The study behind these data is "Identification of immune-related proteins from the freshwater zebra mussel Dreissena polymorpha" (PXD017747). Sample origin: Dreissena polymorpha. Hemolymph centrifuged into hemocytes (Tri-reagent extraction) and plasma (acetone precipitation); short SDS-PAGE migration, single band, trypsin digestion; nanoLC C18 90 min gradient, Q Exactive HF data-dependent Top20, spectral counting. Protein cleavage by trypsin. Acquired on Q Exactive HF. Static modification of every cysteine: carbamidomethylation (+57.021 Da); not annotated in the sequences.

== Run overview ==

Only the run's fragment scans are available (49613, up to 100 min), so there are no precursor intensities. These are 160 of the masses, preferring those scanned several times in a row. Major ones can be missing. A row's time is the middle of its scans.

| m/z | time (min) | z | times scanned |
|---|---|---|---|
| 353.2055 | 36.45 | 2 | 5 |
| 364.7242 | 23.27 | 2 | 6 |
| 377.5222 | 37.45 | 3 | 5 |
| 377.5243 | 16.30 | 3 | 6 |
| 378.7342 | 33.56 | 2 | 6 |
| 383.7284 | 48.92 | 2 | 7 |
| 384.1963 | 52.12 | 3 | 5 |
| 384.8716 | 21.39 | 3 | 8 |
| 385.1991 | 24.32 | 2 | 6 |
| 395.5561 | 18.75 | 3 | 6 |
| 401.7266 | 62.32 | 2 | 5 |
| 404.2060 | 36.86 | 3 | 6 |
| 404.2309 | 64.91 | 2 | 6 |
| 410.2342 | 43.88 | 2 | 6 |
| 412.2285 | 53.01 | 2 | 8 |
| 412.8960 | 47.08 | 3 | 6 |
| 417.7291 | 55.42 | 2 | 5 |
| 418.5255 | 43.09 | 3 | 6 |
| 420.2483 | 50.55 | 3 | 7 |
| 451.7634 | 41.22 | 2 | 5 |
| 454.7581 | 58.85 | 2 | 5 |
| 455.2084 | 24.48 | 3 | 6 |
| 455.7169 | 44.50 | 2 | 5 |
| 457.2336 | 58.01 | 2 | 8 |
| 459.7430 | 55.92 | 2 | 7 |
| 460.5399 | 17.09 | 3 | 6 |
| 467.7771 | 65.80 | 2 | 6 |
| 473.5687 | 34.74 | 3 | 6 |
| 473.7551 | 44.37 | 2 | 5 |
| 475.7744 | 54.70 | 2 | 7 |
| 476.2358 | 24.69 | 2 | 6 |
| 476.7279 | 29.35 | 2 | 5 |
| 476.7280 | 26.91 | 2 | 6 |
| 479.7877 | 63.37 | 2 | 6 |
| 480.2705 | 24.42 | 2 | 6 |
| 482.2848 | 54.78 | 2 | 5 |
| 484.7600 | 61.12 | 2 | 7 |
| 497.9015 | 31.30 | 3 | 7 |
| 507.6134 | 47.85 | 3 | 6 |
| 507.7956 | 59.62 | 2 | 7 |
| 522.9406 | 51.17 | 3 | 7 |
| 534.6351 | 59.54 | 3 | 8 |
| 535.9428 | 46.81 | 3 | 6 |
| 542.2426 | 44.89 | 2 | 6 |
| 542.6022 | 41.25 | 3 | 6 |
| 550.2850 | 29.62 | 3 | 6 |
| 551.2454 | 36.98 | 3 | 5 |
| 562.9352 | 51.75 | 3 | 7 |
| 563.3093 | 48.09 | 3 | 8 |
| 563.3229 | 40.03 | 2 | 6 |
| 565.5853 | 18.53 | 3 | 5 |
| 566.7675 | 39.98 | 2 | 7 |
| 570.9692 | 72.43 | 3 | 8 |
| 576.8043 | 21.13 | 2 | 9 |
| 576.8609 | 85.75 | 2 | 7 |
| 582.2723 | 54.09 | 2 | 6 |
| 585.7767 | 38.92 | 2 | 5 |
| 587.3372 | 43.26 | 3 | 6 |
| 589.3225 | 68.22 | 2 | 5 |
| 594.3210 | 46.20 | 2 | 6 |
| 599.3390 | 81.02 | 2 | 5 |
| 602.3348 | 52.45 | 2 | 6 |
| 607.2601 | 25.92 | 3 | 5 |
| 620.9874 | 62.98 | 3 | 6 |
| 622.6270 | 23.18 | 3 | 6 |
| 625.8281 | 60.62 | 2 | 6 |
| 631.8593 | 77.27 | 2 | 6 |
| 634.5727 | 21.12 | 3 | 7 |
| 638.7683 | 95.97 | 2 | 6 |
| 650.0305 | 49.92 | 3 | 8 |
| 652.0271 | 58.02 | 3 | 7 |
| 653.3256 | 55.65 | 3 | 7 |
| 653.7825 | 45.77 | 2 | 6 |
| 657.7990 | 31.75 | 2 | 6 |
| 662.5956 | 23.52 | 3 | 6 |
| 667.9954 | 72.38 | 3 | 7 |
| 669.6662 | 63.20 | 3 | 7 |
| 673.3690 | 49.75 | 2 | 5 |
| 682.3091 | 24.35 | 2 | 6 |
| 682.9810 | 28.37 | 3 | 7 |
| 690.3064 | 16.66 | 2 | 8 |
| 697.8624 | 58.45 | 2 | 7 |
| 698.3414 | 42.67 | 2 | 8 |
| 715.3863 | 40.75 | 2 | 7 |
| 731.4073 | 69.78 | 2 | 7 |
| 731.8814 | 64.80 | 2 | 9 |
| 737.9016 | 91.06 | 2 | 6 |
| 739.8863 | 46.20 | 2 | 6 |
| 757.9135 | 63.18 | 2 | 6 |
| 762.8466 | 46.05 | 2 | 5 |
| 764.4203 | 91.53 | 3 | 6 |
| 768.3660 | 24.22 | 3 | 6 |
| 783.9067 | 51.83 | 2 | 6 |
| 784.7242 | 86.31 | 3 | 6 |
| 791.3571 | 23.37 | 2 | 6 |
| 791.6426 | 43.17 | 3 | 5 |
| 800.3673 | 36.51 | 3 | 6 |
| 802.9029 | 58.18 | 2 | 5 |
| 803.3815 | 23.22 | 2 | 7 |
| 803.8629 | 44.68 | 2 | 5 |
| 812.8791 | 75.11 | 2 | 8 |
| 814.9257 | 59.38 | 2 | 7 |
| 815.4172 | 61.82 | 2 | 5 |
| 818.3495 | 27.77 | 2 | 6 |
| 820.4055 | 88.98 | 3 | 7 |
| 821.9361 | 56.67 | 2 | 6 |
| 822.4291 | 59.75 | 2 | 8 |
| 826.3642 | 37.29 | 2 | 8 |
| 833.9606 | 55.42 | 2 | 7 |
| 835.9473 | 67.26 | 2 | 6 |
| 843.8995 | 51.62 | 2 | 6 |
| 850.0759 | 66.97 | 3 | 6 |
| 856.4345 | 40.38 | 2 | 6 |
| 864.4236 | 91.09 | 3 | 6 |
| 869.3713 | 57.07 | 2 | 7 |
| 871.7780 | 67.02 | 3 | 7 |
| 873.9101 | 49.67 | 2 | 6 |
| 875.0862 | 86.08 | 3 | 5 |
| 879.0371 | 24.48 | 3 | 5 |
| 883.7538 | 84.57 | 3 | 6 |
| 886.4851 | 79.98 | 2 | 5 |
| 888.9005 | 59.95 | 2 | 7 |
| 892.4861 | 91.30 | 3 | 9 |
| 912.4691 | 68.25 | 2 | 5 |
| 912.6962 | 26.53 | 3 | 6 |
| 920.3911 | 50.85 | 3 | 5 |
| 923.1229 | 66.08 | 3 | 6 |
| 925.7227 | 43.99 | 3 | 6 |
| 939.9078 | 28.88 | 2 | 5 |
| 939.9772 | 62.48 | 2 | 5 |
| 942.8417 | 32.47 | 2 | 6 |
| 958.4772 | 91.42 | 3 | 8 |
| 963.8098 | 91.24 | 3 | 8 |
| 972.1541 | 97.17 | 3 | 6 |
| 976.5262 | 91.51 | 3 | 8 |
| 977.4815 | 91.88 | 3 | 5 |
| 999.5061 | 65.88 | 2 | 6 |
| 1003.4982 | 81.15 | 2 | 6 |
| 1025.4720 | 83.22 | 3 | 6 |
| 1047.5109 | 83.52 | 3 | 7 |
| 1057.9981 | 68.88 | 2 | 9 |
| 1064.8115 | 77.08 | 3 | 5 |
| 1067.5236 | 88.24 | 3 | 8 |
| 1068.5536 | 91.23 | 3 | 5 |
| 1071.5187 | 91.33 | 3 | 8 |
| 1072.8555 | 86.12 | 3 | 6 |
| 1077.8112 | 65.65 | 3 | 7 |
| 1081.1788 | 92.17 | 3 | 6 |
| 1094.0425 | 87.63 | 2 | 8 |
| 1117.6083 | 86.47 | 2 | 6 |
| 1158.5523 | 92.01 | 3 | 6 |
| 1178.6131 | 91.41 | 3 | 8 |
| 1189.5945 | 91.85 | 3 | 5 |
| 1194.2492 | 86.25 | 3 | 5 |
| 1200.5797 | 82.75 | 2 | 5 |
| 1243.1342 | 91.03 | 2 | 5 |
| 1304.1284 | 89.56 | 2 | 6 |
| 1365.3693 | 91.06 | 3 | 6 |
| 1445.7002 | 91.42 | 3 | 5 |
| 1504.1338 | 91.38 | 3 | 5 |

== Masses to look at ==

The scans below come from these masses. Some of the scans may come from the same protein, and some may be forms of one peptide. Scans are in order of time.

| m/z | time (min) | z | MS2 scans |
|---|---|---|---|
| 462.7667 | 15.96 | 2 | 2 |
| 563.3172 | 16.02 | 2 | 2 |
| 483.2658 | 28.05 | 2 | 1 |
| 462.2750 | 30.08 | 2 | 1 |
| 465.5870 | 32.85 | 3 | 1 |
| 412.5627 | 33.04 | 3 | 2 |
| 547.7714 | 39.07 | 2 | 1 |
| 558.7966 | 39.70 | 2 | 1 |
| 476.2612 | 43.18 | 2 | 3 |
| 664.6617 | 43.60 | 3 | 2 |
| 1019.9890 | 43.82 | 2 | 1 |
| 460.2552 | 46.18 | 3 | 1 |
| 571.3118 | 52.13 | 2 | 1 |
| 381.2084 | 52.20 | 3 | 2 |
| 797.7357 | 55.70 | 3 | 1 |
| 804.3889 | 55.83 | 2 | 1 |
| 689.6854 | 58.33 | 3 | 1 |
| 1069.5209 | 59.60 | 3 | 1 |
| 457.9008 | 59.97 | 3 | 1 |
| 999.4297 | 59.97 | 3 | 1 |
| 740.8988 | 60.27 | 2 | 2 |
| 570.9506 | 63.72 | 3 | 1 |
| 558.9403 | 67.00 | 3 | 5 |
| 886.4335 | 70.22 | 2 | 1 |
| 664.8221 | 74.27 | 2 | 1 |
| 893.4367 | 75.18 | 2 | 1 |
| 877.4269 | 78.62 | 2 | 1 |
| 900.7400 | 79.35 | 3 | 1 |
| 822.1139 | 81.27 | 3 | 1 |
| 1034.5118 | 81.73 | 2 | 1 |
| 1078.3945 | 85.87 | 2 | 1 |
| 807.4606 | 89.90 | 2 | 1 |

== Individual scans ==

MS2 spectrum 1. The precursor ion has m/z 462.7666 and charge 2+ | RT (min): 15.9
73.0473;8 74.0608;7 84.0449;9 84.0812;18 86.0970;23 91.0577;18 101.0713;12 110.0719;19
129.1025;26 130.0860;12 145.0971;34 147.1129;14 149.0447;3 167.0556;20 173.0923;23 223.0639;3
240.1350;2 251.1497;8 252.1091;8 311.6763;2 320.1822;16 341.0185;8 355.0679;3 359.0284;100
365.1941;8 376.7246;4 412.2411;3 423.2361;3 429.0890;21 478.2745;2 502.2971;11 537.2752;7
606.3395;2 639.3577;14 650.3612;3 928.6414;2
Match: TALHNLQK (almost certain)
From: a variant or close relative of Fibrinogen C-terminal domain-containing protein (DPMN_184954, A0A9D4I8B6)
Identified fragments:
74.06: a1
84.04: immonium Q-17
84.08: immonium K-17
86.10: immonium L/I
101.07: immonium Q
110.07: immonium H
129.10: y1-18
130.09: y1-17
145.10: a2
147.11: y1
173.09: b2
251.15: internal LH
252.11: internal HN
320.18: y5^2
365.19: internal LHN
376.72: y6^2
412.24: y7^2
423.24: b4
478.27: internal LHNL
502.30: y4
537.28: b5
639.36: y5
650.36: b6

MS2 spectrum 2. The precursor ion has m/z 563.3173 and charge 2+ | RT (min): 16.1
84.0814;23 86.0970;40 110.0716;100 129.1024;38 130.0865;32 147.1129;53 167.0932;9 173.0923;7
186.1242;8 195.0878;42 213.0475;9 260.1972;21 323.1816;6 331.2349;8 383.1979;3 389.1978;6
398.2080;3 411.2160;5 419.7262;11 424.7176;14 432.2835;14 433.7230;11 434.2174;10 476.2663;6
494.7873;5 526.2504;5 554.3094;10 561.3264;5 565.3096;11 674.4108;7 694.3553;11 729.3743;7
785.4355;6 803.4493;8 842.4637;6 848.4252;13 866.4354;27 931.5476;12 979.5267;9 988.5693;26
Match: HGKEIETAIK (almost certain)
From: Annexin (DPMN_098065, A0A9D4R6A9)
Identified fragments:
84.08: immonium K-17
86.10: immonium L/I
110.07: immonium H
129.10: y1-18
130.09: y1-17
147.11: y1
167.09: a2
173.09: internal TA
186.12: internal GK
195.09: b2
260.20: y2
323.18: b3
331.23: y3
389.20: b7-18^2
398.21: b7^2
424.72: b8-18^2
432.28: y4
433.72: b8^2
434.22: b4-18
494.79: y9^2
554.31: precursor-18^2
561.33: y5
565.31: b5
674.41: y6
694.36: b6
785.44: y7-18
803.45: y7
848.43: b8-18
866.44: b8
931.55: y8
979.53: b9
988.57: y9

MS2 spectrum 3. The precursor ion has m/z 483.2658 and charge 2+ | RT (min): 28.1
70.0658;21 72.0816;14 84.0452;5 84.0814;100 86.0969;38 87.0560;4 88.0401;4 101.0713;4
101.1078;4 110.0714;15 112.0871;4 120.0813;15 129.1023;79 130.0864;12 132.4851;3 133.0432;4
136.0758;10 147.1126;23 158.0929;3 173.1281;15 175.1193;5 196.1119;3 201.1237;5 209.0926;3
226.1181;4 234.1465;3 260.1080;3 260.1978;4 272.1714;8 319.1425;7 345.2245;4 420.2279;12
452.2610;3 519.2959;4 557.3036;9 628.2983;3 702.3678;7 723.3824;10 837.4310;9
Match: KNGFVCIK (almost certain)
From: Translation initiation factor 5A-like N-terminal domain-containing protein (DPMN_101013, A0A9D4R7Y2)
Identified fragments:
72.08: immonium V
84.08: immonium K-17
86.10: immonium L/I
87.06: immonium N
101.11: a1
120.08: immonium F
129.10: y1-18
130.09: y1-17
133.04: immonium C(cam)
147.11: y1
226.12: b2-17
260.20: y2
272.17: a3
319.14: internal NGF
420.23: y3
519.30: y4
723.38: y6
837.43: y7

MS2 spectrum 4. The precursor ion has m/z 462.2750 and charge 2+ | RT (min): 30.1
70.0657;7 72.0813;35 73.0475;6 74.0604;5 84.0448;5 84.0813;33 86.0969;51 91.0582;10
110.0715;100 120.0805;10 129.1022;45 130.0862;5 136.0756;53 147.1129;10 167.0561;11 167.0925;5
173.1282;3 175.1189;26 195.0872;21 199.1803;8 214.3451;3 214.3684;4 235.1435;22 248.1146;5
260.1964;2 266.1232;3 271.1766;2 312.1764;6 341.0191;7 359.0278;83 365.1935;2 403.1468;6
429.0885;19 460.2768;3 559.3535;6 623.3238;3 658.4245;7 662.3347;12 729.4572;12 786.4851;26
Match: HGAVASLIR (almost certain)
From: Carboxypeptidase Q (DPMN_095497, A0A9D4R4J0)
Identified fragments:
72.08: immonium V
86.10: immonium L/I
110.07: immonium H
167.09: a2
175.12: y1
195.09: b2
248.11: b3-18
266.12: b3
271.18: y2-17
365.19: b4
559.35: y5
658.42: y6
729.46: y7
786.49: y8

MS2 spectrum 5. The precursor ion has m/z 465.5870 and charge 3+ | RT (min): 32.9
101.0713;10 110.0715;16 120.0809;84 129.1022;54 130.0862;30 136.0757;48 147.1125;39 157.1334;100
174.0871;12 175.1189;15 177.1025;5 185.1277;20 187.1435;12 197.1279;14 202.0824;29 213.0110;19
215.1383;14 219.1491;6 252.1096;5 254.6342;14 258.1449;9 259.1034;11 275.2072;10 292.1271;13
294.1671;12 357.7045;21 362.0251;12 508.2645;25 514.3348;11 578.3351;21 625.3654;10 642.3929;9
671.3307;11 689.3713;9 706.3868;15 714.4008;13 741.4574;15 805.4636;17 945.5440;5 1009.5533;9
Match: ALNSGFVQGM[Oxidation]VKK (almost certain)
From: Thiaminase-2/PQQC domain-containing protein (DPMN_125119, A0A9D4GTD5)
Identified fragments:
101.07: immonium Q
120.08: immonium F
129.10: y1-18
130.09: y1-17
147.11: y1
157.13: a2
174.09: internal NS-28
185.13: b2
202.08: internal NS
259.10: internal NSG
275.21: y2
292.13: internal SGF
514.33: y5-64
578.34: y5
642.39: y6-64
689.37: b7
706.39: y6
741.46: y7-64
805.46: y7
1009.55: y9

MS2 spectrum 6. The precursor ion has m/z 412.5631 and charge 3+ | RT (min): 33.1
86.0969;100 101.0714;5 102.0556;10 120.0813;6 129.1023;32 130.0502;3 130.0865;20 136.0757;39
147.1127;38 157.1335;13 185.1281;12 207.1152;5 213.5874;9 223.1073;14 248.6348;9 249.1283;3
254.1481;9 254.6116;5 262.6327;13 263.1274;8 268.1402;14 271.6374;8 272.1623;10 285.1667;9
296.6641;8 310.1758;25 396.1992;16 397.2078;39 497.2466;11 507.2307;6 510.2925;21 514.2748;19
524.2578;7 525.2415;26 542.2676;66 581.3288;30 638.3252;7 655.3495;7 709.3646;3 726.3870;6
Match: QRQEIALSYK (almost certain)
From: Annexin (DPMN_098065, A0A9D4R6A9)
Identified fragments:
86.10: immonium L/I
101.07: a1
102.06: immonium E
129.10: y1-18
130.09: y1-17
136.08: immonium Y
147.11: y1
157.13: internal IA-28
185.13: internal IA
207.12: b3^2
254.15: internal ALS-18
262.63: b4-18^2
263.13: b4-17^2
268.14: b2-17
271.64: b4^2
272.16: internal ALS
285.17: b2
310.18: y2
396.20: b3-17
397.21: y3
510.29: y4
514.27: a4
524.26: b4-18
525.24: b4-17
542.27: b4
581.33: y5
638.33: b5-17
655.35: b5
709.36: b6-17
726.39: b6

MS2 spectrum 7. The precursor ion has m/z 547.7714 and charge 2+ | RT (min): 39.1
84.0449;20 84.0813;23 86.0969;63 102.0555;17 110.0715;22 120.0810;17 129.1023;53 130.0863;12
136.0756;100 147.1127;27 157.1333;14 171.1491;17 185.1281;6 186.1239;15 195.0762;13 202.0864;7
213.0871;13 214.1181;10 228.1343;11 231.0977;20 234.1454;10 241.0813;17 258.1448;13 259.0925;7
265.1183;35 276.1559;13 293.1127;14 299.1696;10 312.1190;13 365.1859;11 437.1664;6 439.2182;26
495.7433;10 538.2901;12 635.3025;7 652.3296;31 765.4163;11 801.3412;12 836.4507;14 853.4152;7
Match: EEALNVYEK (almost certain)
From: Uncharacterized protein (DPMN_158039, A0A9D4IPF3)
Identified fragments:
84.04: immonium E-18
84.08: immonium K-17
86.10: immonium L/I
102.06: a1
129.10: y1-18
130.09: y1-17
136.08: immonium Y
147.11: y1
157.13: internal AL-28
185.13: internal AL
186.12: internal NV-28
214.12: internal NV
228.13: internal LN
231.10: a2
241.08: b2-18
258.14: y2-18
259.09: b2
265.12: internal YE-28
276.16: y2
293.11: internal YE
299.17: internal ALN
312.12: b3-18
439.22: y3
538.29: y4
635.30: y5-17
652.33: y5
765.42: y6
836.45: y7

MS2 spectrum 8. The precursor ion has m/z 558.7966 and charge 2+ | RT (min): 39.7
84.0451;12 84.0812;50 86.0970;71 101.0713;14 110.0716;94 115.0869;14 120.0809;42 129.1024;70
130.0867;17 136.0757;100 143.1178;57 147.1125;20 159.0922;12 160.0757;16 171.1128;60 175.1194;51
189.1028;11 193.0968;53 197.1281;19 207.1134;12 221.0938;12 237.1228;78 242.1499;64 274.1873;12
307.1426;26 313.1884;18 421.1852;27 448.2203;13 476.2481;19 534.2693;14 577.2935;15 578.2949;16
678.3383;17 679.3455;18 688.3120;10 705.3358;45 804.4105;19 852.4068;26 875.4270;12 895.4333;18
Match: GLAAVGNINCK (almost certain)
From: Formimidoyltransferase-cyclodeaminase (DPMN_065497, A0A9D3YTN5)
Identified fragments:
84.08: immonium K-17
86.10: immonium L/I
129.10: y1-18
130.09: y1-17
143.12: a2
147.11: y1
171.11: b2
242.15: b3
307.14: y2
313.19: b4
421.19: y3
534.27: y4
688.31: y6-17
705.34: y6
804.41: y7

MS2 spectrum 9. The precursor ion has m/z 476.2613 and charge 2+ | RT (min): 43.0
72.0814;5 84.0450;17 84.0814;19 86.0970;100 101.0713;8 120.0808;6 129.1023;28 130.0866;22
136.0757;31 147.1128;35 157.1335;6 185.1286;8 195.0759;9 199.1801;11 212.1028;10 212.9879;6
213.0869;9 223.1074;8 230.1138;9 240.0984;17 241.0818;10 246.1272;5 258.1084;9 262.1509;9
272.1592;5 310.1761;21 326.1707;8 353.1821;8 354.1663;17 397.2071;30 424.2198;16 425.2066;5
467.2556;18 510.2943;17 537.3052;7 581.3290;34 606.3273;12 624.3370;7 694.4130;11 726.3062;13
Relative to scan 6, this peptide measures about 284.16 Da lighter. The peaks in common include that scan's y1, y2, y3, y4 and y5. Shifted by that mass: that scan's b4 to 258.11 (b2 here).
Match: QEIALSYK (almost certain)
From: Annexin (DPMN_098065, A0A9D4R6A9)
Identified fragments:
84.05: immonium E-18
84.08: immonium K-17
86.10: immonium L/I
101.07: a1
129.10: y1-18
130.09: y1-17
136.08: immonium Y
147.11: y1
157.13: internal IA-28
185.13: internal IA
230.11: a2
240.10: b2-18
241.08: b2-17
258.11: b2
272.16: internal ALS
310.18: y2
353.18: b3-18
354.17: b3-17
397.21: y3
424.22: b4-18
425.21: b4-17
467.26: precursor-18^2
510.29: y4
537.31: b5-18
581.33: y5
624.34: b6-18
694.41: y6

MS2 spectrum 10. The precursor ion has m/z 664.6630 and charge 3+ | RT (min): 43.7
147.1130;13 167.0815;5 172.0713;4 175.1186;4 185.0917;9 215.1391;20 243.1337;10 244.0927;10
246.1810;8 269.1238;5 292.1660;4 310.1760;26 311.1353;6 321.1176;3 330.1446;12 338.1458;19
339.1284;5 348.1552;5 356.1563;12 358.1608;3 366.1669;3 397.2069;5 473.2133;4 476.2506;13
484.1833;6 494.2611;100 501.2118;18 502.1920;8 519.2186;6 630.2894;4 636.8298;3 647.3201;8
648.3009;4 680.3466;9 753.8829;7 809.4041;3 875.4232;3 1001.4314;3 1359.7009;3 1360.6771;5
Match: LEDQFSGDDSSRQPALVK (about even)
Identified fragments:
147.11: y1
215.14: a2
243.13: b2
246.18: y2
358.16: b3
636.83: y12^2
680.35: y13^2
753.88: y14^2
809.40: y15-17^2
875.42: y16^2

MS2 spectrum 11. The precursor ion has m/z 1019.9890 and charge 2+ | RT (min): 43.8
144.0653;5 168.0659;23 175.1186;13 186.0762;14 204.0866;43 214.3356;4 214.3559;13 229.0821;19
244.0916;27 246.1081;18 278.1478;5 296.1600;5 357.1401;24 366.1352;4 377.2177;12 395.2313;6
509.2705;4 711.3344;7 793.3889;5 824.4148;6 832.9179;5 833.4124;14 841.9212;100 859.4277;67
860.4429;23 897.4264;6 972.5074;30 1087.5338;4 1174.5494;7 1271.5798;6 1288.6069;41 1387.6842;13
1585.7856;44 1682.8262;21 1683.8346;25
Match: [Acetyl]-ADQPPTVNSDIPENSKER (almost certain)
From: N-acetylgalactosamine kinase (DPMN_060696, A0A9D4C6E5)
Identified fragments:
175.12: y1
229.08: b2
244.09: internal DQ
278.15: internal PPT-18
296.16: internal PPT
357.14: b3
395.23: internal PPTV
509.27: internal PPTVN
793.39: y14^2
832.92: y15-18^2
833.41: y15-17^2
841.92: y15^2
859.43: y7
897.43: y16-17^2
972.51: y8
1087.53: y9
1174.55: y10
1271.58: y11-17
1288.61: y11
1387.68: y12
1585.79: y14
1682.83: y15
1683.83: y15 13C

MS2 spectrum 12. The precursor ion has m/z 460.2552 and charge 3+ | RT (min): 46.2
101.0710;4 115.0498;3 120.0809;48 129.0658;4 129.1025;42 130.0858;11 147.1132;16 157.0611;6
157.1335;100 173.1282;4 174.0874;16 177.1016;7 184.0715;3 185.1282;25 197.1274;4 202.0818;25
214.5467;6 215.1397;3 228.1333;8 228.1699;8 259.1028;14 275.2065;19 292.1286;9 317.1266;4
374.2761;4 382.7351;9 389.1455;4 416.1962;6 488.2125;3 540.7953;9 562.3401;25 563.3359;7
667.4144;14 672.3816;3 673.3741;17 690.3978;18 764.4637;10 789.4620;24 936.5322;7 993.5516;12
Relative to scan 5, this peptide measures about 16.00 Da lighter. Shared peaks include scan 5's b2, y1 and y2. Shifted by that mass: scan 5's y5 to 562.34, y6 to 690.40, y7 to 789.46, y9 to 993.55.
Match: ALNSGFVQGMVKK (almost certain)
From: Thiaminase-2/PQQC domain-containing protein (DPMN_125119, A0A9D4GTD5)
Identified fragments:
101.07: immonium Q
120.08: immonium F
129.10: y1-18
130.09: y1-17
147.11: y1
157.13: a2
174.09: internal NS-28
184.07: internal NS-18
185.13: b2
202.08: internal NS
228.13: internal LN
228.17: internal VK
259.10: internal NSG
275.21: y2
292.13: internal SGF
317.13: internal QGM
374.28: y3
416.20: internal VQGM
540.80: y10^2
562.34: y5
673.37: y6-17
690.40: y6
789.46: y7
936.53: y8
993.55: y9

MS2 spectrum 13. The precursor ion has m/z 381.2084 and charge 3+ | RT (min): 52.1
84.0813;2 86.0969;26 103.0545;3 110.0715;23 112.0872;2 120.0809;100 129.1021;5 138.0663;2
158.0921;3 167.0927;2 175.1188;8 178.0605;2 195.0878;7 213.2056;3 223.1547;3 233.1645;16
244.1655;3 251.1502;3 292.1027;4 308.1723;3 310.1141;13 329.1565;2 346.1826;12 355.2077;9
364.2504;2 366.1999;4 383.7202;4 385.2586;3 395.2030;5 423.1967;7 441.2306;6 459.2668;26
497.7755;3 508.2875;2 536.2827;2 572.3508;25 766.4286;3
Match: FLDGHLLGNR (more likely than not)
Identified fragments:
86.10: immonium L/I
110.07: immonium H
112.09: immonium R-17
120.08: immonium F
158.09: y1-17
167.09: internal GH-28
175.12: y1
195.09: internal GH
223.15: internal HL-28
233.16: a2
251.15: internal HL
308.17: internal GHL
310.11: internal DGH
329.16: y3-17
346.18: y3
355.21: y6^2
383.72: y7^2
423.20: internal LDGH
441.23: y8^2
459.27: y4
497.78: y9^2
572.35: y5
766.43: y7

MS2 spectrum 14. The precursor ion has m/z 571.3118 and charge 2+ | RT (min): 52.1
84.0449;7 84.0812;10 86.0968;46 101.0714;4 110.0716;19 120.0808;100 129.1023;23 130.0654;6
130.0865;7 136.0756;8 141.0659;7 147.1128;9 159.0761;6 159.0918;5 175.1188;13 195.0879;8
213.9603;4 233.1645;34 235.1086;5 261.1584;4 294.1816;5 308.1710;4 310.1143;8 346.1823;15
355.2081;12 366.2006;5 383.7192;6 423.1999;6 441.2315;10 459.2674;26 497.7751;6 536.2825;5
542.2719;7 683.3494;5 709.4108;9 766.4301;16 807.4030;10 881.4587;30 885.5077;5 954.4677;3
Match: FLDGHLLGNR (more likely than not)
Identified fragments:
86.10: immonium L/I
110.07: immonium H
120.08: immonium F
175.12: y1
195.09: internal GH
233.16: a2
261.16: b2
308.17: internal GHL
310.11: internal DGH
346.18: y3
355.21: y6^2
383.72: y7^2
423.20: internal LDGH
441.23: y8^2
459.27: y4
497.78: y9^2
683.35: b6
709.41: y6
766.43: y7
881.46: y8

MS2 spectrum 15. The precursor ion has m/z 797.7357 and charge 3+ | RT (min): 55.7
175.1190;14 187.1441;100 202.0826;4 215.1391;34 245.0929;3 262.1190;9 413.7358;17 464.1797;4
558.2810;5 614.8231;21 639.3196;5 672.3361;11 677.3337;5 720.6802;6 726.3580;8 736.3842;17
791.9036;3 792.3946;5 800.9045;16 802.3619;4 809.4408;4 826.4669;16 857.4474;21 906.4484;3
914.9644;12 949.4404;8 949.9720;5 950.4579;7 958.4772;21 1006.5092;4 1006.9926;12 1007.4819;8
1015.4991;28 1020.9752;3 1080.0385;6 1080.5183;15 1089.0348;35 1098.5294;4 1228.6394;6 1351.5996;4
Match: TLFNSDIEKDISSDTSGHLRR (almost certain)
From: Annexin (DPMN_098065, A0A9D4R6A9)
Identified fragments:
175.12: y1
187.14: a2
202.08: internal NS
215.14: b2
262.12: internal FN
413.74: y7^2
464.18: internal FNSD
558.28: y10^2
614.82: y11^2
672.34: y12^2
677.33: y18^3
726.36: y19^3
736.38: y13^2
791.90: y14-18^2
792.39: y14-17^2
800.90: y14^2
809.44: y7-17
826.47: y7
857.45: y15^2
906.45: y16-17^2
914.96: y16^2
949.97: y17-17^2
958.48: y17^2
1006.99: y18-17^2
1015.50: y18^2
1080.52: y19-17^2
1089.03: y19^2
1098.53: y10-17
1228.64: y11

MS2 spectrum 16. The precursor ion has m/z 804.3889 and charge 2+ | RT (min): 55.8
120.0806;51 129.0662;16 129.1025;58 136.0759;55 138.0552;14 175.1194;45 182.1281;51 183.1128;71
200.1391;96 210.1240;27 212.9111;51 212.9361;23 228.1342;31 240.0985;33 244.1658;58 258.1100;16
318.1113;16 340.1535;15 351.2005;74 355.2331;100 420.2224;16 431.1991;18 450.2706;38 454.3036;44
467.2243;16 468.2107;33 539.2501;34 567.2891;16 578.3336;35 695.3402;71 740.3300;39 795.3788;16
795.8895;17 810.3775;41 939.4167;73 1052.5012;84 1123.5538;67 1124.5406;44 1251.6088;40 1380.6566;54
Match: QVEQALEDQFSTGR (almost certain)
From: 40S ribosomal protein S8 (DPMN_156012, A0A9D4FUT1)
Identified fragments:
120.08: immonium F
175.12: y1
200.14: a2
210.12: b2-18
228.13: b2
240.10: internal EQ-18
258.11: internal EQ
340.15: b3-17
420.22: y4
467.22: b4-18
468.21: b4-17
539.25: b5-17
567.29: y5
695.34: y6
795.38: precursor-18^2
810.38: y7
939.42: y8
1052.50: y9
1123.55: y10
1251.61: y11
1380.66: y12

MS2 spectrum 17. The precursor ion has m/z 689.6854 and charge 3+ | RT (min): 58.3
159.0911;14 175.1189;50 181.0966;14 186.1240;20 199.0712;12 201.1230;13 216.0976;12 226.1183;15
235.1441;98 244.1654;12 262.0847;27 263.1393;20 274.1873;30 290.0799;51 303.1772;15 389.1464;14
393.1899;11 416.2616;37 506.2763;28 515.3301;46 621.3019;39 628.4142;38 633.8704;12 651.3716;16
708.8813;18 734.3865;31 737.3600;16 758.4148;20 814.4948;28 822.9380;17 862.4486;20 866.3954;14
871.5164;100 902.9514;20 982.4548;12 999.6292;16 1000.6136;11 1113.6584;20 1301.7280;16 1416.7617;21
Match: VYCN[Deamidated]LDSTNKGWIVIQR (highly likely)
From: a variant or close relative of Fibrinogen C-terminal domain-containing protein (DPMN_184954, A0A9D4I8B6)
Identified fragments:
159.09: immonium W
175.12: y1
186.12: internal KG
216.10: internal TN
235.14: a2
263.14: b2
303.18: y2
389.15: internal CN[Deamidated]L
416.26: y3
515.33: y4
628.41: y5
651.37: y11^2
708.88: y12^2
814.49: y6
822.94: y14^2
871.52: y7
902.95: y15^2
1113.66: y9
1301.73: y11
1416.76: y12

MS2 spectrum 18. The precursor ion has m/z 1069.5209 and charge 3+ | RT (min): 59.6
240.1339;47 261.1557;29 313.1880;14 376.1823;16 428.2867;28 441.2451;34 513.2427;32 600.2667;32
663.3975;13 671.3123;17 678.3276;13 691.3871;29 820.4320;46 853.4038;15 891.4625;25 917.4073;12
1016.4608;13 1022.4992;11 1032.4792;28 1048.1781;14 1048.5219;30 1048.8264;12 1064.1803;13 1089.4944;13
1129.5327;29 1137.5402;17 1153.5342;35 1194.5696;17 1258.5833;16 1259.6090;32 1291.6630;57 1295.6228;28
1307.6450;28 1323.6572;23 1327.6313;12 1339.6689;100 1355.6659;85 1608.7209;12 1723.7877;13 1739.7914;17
Match: LAQQLHEAMDGLGTEEKPIIDVM[Oxidation]ASHDNK (almost certain)
From: Annexin (DPMN_098065, A0A9D4R6A9)
Identified fragments:
261.16: y2
313.19: b3
376.18: y3
441.25: b4
513.24: y4
600.27: y5
663.40: a6
671.31: y6
678.33: y12^2
691.39: b6
820.43: b7
853.40: b16-18^2
891.46: b8
917.41: y8
1022.50: b9
1137.54: b10
1194.57: b11
1258.58: y23^2
1259.61: b23-18^2
1291.66: y12-64
1295.62: b24-17^2
1307.65: b12
1355.67: y12
1723.79: b16

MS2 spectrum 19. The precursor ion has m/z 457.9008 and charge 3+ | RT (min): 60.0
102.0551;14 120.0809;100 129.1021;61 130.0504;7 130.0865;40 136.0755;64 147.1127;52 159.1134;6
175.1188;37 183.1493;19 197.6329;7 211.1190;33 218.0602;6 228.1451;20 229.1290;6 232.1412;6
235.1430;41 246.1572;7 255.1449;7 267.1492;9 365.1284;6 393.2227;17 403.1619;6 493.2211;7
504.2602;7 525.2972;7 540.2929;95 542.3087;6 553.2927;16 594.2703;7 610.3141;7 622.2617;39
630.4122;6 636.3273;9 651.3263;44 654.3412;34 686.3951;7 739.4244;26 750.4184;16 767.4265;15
Match: KFGCEPIFFAR (almost certain)
From: N-acetylgalactosamine kinase (DPMN_060696, A0A9D4C6E5)
Identified fragments:
102.06: immonium E
120.08: immonium F
175.12: y1
228.15: y2-18
229.13: y2-17
246.16: y2
365.13: internal FGC
393.22: y3
493.22: b4
540.29: y4
594.27: a5
622.26: b5
750.42: y6

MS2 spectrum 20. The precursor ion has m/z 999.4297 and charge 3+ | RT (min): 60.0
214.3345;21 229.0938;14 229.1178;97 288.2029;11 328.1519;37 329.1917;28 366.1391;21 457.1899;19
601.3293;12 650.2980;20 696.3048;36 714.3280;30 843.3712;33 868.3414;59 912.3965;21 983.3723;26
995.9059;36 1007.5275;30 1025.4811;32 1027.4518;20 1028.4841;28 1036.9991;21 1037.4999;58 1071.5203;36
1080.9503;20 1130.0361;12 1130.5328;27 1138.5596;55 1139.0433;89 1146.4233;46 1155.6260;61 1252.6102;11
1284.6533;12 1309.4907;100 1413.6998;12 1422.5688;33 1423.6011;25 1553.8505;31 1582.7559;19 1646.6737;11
Match: not identified

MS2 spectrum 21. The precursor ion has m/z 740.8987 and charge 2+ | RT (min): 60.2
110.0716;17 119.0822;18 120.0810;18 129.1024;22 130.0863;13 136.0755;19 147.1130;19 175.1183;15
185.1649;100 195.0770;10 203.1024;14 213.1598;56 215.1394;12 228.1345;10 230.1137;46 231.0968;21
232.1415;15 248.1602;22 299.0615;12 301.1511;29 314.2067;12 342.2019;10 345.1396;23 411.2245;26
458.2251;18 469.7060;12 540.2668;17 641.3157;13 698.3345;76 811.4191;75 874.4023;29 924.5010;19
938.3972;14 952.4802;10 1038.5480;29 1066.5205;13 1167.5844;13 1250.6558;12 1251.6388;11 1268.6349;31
Match: TKALNSGFVQGMVK isolated at M+1 (about even) / TKALN[Deamidated]SGFVQGMVK (less likely)
From: Thiaminase-2/PQQC domain-containing protein (DPMN_125119, A0A9D4GTD5), if the peptide is right
Identified fragments (first sequence):
120.08: immonium F
129.10: y1-18
130.09: y1-17
147.11: y1
952.48: y9
1066.52: y10
1250.66: y12

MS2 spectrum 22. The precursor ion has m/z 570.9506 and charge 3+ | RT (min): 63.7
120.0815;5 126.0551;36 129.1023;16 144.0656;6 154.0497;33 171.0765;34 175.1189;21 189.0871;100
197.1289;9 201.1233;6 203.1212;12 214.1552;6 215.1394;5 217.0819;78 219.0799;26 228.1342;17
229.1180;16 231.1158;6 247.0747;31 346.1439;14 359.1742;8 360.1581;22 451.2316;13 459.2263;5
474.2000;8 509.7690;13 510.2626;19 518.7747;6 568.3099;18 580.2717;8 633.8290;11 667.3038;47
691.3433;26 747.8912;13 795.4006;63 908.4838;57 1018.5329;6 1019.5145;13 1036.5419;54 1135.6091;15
Match: SEIDMVQIKSEFER (almost certain)
From: Annexin (DPMN_098065, A0A9D4R6A9)
Identified fragments:
120.08: immonium F
175.12: y1
189.09: a2
201.12: internal ID-28
203.12: internal MV-28
217.08: b2
219.08: internal DM-28
228.13: internal VQ
229.12: internal ID
231.12: internal MV
247.07: internal DM
346.14: internal DMV
359.17: internal MVQ
360.16: internal IDM
451.23: y3
459.23: internal IDMV
474.20: internal DMVQ
509.77: y8-18^2
510.26: y8-17^2
518.77: y8^2
568.31: y9^2
580.27: y4
633.83: y10^2
667.30: y5
691.34: y11^2
747.89: y12^2
795.40: y6
908.48: y7
1018.53: y8-18
1019.51: y8-17
1036.54: y8
1135.61: y9

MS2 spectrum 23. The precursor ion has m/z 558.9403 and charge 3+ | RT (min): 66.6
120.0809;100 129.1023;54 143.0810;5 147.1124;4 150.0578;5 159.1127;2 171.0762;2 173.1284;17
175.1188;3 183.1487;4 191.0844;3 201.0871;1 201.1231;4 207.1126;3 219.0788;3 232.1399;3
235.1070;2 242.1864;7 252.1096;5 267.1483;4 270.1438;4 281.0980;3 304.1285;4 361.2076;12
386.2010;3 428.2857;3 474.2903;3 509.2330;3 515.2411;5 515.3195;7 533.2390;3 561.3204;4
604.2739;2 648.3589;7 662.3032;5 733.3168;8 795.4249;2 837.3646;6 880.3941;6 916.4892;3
Match: SMKGEAEFFSSIKVD (almost certain)
From: Uncharacterized protein (DPMN_158039, A0A9D4IPF3)
Identified fragments:
120.08: immonium F
173.13: internal SI-28
191.08: a2
201.09: internal EA
201.12: internal SI
207.11: internal FS-28
219.08: b2
235.11: internal FS
242.19: internal IK
361.21: y3
386.20: internal KGEA
428.29: internal SIKV
474.29: y4
533.24: b5
561.32: y5
604.27: b6
648.36: y6
733.32: b7
795.42: y7
880.39: b8

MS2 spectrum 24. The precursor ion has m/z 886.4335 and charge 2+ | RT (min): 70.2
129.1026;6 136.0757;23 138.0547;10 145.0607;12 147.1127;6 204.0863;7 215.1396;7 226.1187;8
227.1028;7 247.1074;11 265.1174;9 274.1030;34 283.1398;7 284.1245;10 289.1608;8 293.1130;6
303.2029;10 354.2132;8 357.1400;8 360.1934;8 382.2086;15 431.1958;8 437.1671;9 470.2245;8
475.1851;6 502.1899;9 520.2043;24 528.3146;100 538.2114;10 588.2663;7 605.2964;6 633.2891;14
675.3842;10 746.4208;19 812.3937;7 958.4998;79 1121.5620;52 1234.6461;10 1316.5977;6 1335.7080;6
Match: SGEYTIYPDAFPQGVK (almost certain)
From: Fibrinogen C-terminal domain-containing protein (DPMN_184954, A0A9D4I8B6)
Identified fragments:
129.10: y1-18
136.08: immonium Y
145.06: b2
147.11: y1
215.14: internal TI
226.12: internal PQ
247.11: internal YT-18
265.12: internal YT
274.10: b3
283.14: internal PQG
284.12: internal PDA
293.11: internal EY
303.20: y3
382.21: internal PQGV
431.20: internal PDAF
437.17: b4
520.20: b5-18
528.31: y5
538.21: b5
633.29: b6-18
675.38: y6
746.42: y7
958.50: y9
1121.56: y10
1234.65: y11

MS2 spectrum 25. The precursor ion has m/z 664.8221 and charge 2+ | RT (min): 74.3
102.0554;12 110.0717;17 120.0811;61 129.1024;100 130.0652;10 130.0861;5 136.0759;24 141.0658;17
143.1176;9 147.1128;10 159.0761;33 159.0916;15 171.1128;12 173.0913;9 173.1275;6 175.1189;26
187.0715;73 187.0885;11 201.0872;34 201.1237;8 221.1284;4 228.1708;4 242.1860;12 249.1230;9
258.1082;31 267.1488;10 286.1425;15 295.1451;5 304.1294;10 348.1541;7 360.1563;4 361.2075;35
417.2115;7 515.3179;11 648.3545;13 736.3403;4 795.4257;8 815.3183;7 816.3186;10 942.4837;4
Relative to scan 23, this peptide measures about 346.17 Da lighter. Shared peaks include scan 23's y3, y6 and y7. Moved by the same mass: that scan's b5 to 187.07 (b2 here), b6 to 258.11 (b3 here).
Match: GEAEFFSSIKVD (almost certain)
From: Uncharacterized protein (DPMN_158039, A0A9D4IPF3)
Identified fragments:
102.06: immonium E
120.08: immonium F
159.08: a2
187.07: b2
258.11: b3
348.15: internal AEF
361.21: y3
648.35: y6
795.43: y7
942.48: y8

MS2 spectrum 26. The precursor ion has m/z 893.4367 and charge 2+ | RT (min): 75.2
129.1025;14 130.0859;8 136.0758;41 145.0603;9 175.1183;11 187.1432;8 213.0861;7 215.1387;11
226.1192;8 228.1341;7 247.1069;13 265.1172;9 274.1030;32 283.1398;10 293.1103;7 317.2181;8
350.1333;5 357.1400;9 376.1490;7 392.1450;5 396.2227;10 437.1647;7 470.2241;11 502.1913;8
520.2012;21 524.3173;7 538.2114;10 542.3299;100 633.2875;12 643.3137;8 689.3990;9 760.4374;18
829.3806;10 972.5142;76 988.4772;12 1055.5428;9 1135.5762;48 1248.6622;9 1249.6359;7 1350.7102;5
Match: unknown

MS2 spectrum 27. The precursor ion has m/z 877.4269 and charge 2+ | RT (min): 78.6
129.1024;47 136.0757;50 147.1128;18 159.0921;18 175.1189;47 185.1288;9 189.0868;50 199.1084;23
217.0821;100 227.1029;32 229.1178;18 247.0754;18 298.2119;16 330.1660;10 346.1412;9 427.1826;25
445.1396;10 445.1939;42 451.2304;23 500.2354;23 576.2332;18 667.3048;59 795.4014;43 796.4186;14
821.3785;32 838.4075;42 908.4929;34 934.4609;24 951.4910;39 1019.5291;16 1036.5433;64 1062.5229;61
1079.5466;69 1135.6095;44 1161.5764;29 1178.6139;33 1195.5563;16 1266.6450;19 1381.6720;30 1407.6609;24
Compared with scan 22, this peptide measures about 43.01 Da heavier. Recurring here: that scan's b2, y1, y3 and y5. Shifted by that mass: scan 22's y6 to 838.41, y7 to 951.49, y8 to 1079.55, y9 to 1178.61.
Match: SEIDMVQIK[Carbamyl]SEFER (highly likely)
From: Annexin (DPMN_098065, A0A9D4R6A9)
Identified fragments:
175.12: y1
189.09: a2
217.08: b2
229.12: internal ID
247.08: internal DM
330.17: b3
346.14: internal DMV
427.18: b4-18
445.19: b4
451.23: y3
576.23: b5
667.30: y5
821.38: y6-17
838.41: y6
934.46: y7-17
951.49: y7
1062.52: y8-17
1079.55: y8
1178.61: y9
1407.66: y11-17

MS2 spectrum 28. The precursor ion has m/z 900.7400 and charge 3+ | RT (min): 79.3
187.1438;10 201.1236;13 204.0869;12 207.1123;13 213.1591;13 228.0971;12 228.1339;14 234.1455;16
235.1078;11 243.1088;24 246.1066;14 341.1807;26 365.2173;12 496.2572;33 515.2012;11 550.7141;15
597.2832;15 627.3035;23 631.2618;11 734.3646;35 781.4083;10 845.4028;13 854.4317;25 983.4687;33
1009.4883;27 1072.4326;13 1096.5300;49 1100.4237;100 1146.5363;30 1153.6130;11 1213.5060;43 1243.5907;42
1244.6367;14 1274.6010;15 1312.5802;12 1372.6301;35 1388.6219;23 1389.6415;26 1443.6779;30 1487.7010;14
Match: IQHGSCECGAIVNQYENLMMAFK (almost certain)
From: Fibrinogen C-terminal domain-containing protein (DPMN_184954, A0A9D4I8B6)
Identified fragments:
213.16: internal IV
228.13: internal NL
243.11: internal NQ
365.22: y3
496.26: y4
515.20: b9^2
550.71: b10^2
627.30: y5
854.43: y7
983.47: y8
1072.43: a10
1100.42: b10
1146.54: y9
1213.51: b11
1274.60: y10
1312.58: b12
1388.62: y11
1487.70: y12

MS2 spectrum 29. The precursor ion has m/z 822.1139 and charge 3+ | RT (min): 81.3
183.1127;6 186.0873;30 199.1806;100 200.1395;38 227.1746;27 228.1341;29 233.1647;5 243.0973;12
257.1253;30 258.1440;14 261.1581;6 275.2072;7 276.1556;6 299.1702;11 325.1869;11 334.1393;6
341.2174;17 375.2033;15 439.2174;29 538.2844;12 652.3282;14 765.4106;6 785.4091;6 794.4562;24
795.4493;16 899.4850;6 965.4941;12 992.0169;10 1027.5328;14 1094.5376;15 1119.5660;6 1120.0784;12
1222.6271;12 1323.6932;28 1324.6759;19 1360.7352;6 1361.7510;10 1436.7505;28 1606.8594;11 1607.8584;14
Compared with scan 7, this peptide measures about 1369.79 Da heavier. The peaks in common include that scan's y2, y3, y4, y5 and y6.
Match: LINAAFDLGIITKEEALNVYEK (almost certain)
From: Uncharacterized protein (DPMN_158039, A0A9D4IPF3)
Identified fragments:
186.09: internal NA
199.18: a2
200.14: internal IN-28
227.17: b2
228.13: internal IN
257.13: internal NAA
258.14: y2-18
276.16: y2
299.17: internal INA
334.14: internal AFD
341.22: b3
439.22: y3
538.28: y4
652.33: y5
765.41: y6
965.49: y8
1094.54: y9
1119.57: y20^2
1222.63: y10
1323.69: y11
1436.75: y12
1606.86: y14
1607.86: y14 13C

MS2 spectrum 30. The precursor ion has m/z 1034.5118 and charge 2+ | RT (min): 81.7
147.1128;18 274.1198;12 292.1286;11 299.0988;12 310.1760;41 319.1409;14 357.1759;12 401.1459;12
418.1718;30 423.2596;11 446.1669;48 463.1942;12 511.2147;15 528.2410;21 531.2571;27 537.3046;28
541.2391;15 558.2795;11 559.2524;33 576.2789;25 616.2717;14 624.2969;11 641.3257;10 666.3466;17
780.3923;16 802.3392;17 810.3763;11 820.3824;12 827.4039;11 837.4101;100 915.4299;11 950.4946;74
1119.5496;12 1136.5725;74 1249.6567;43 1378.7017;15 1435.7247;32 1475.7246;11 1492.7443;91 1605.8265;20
Match: SGFGNLGGELWLGNENIYK (more likely than not)
Identified fragments:
147.11: y1
274.12: b3-18
292.13: b3
310.18: y2
319.14: internal FGN
357.18: internal ENI
423.26: y3
446.17: b5-17
463.19: b5
537.30: y4
559.25: b6-17
576.28: b6
616.27: b7-17
666.35: y5
780.39: y6
802.34: b9-17
820.38: y7-17
837.41: y7
950.49: y8
1119.55: y9-17
1136.57: y9
1249.66: y10
1378.70: y11
1435.72: y12
1475.72: y13-17
1492.74: y13
1605.83: y14

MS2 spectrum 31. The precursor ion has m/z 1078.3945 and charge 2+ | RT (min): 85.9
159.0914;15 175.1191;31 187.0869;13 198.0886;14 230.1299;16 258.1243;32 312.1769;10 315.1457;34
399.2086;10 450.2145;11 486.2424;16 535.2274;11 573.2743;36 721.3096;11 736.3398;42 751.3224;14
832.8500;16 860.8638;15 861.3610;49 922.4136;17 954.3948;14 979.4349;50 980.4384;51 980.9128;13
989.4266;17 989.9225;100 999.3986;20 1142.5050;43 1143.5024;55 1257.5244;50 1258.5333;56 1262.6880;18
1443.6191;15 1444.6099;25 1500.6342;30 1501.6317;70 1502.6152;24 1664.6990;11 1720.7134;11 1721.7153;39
Match: unknown

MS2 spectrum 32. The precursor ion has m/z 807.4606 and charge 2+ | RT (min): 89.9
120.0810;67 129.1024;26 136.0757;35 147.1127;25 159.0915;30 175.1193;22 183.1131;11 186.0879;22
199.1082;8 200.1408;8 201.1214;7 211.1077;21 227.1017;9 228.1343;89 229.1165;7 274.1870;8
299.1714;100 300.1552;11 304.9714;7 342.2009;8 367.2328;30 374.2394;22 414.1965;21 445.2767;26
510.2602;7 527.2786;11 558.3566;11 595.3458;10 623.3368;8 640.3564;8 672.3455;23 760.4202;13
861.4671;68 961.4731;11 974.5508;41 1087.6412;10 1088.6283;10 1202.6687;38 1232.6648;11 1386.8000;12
Match: LNALDLITSDIANLK (almost certain)
From: a variant or close relative of Fibrinogen C-terminal domain-containing protein (DPMN_184954, A0A9D4I8B6)
Identified fragments:
129.10: y1-18
147.11: y1
186.09: internal NA
200.14: a2
201.12: internal LD-28
211.11: b2-17
228.13: b2
229.12: internal LD
299.17: b3
300.16: internal ALD
342.20: internal LDL
374.24: y3
414.20: internal NALD
445.28: y4
510.26: b5-17
527.28: b5
558.36: y5
623.34: b6-17
760.42: y7
861.47: y8
974.55: y9
1087.64: y10
1202.67: y11

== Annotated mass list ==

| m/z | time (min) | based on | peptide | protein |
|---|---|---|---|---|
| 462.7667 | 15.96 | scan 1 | TALHNLQK | a variant or close relative of Fibrinogen C-terminal domain-containing protein (A0A9D4I8B6) |
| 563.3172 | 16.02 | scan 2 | HGKEIETAIK | Annexin (A0A9D4R6A9) |
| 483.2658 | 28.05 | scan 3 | KNGFVCIK | Translation initiation factor 5A-like N-terminal domain-containing protein (A0A9D4R7Y2) |
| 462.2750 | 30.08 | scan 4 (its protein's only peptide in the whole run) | HGAVASLIR | Carboxypeptidase Q (A0A9D4R4J0) (rests on one peptide) |
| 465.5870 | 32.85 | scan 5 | ALNSGFVQGM[Oxidation]VKK | Thiaminase-2/PQQC domain-containing protein (A0A9D4GTD5) |
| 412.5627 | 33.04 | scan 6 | QRQEIALSYK | Annexin (A0A9D4R6A9) |
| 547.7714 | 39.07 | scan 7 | EEALNVYEK | Uncharacterized protein (A0A9D4IPF3) |
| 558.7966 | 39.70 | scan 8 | GLAAVGNINCK | Formimidoyltransferase-cyclodeaminase (A0A9D3YTN5) |
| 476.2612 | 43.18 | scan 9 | QEIALSYK | Annexin (A0A9D4R6A9) |
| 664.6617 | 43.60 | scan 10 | LEDQFSGDDSSRQPALVK (only a guess) | - |
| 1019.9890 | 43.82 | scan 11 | [Acetyl]-ADQPPTVNSDIPENSKER | N-acetylgalactosamine kinase (A0A9D4C6E5) |
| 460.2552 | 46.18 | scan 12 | ALNSGFVQGMVKK | Thiaminase-2/PQQC domain-containing protein (A0A9D4GTD5) |
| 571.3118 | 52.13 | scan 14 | FLDGHLLGNR (uncertain) | - |
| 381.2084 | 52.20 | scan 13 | FLDGHLLGNR (uncertain) | - |
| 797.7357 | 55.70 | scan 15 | TLFNSDIEKDISSDTSGHLRR | Annexin (A0A9D4R6A9) |
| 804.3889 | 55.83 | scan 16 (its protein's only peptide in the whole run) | QVEQALEDQFSTGR | 40S ribosomal protein S8 (A0A9D4FUT1) (rests on one peptide) |
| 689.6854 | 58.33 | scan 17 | VYCN[Deamidated]LDSTNKGWIVIQR | a variant or close relative of Fibrinogen C-terminal domain-containing protein (A0A9D4I8B6) |
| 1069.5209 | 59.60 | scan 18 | LAQQLHEAMDGLGTEEKPIIDVM[Oxidation]ASHDNK | Annexin (A0A9D4R6A9) |
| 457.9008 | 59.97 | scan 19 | KFGCEPIFFAR | N-acetylgalactosamine kinase (A0A9D4C6E5) |
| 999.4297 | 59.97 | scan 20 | unknown | - |
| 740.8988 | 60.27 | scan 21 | TKALNSGFVQGMVK isolated at M+1 (uncertain) | Thiaminase-2/PQQC domain-containing protein (A0A9D4GTD5), if the peptide is right |
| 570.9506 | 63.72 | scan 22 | SEIDMVQIKSEFER | Annexin (A0A9D4R6A9) |
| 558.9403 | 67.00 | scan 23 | SMKGEAEFFSSIKVD | Uncharacterized protein (A0A9D4IPF3) |
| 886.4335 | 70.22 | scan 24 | SGEYTIYPDAFPQGVK | Fibrinogen C-terminal domain-containing protein (A0A9D4I8B6) |
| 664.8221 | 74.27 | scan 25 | GEAEFFSSIKVD | Uncharacterized protein (A0A9D4IPF3) |
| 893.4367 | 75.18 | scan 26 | unknown | - |
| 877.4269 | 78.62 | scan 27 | SEIDMVQIK[Carbamyl]SEFER | Annexin (A0A9D4R6A9) |
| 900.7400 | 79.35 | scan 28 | IQHGSCECGAIVNQYENLMMAFK | Fibrinogen C-terminal domain-containing protein (A0A9D4I8B6) |
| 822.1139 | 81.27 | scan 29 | LINAAFDLGIITKEEALNVYEK | Uncharacterized protein (A0A9D4IPF3) |
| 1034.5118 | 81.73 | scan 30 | SGFGNLGGELWLGNENIYK (uncertain) | - |
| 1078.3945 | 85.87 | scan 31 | unknown | - |
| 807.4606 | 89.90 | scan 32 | LNALDLITSDIANLK | a variant or close relative of Fibrinogen C-terminal domain-containing protein (A0A9D4I8B6) |

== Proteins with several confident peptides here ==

- Scans 1, 17, 24, 28 and 32: 5 peptides of Fibrinogen C-terminal domain-containing protein (DPMN_184954, A0A9D4I8B6) or of its close relatives.
- Scans 2, 6, 9, 15, 18, 22 and 27: 6 peptides of Annexin (DPMN_098065, A0A9D4R6A9). These scans cover residues 29-67, 140-160, 226-235 and 286-299 of its 328 residues.
- Scans 7, 23, 25 and 29: 4 peptides of Uncharacterized protein (DPMN_158039, A0A9D4IPF3). These scans cover residues 88-124 of its 124 residues.
- Scans 11 and 19: 2 peptides of N-acetylgalactosamine kinase (DPMN_060696, A0A9D4C6E5). These scans cover residues 2-19 and 30-40 of its 457 residues.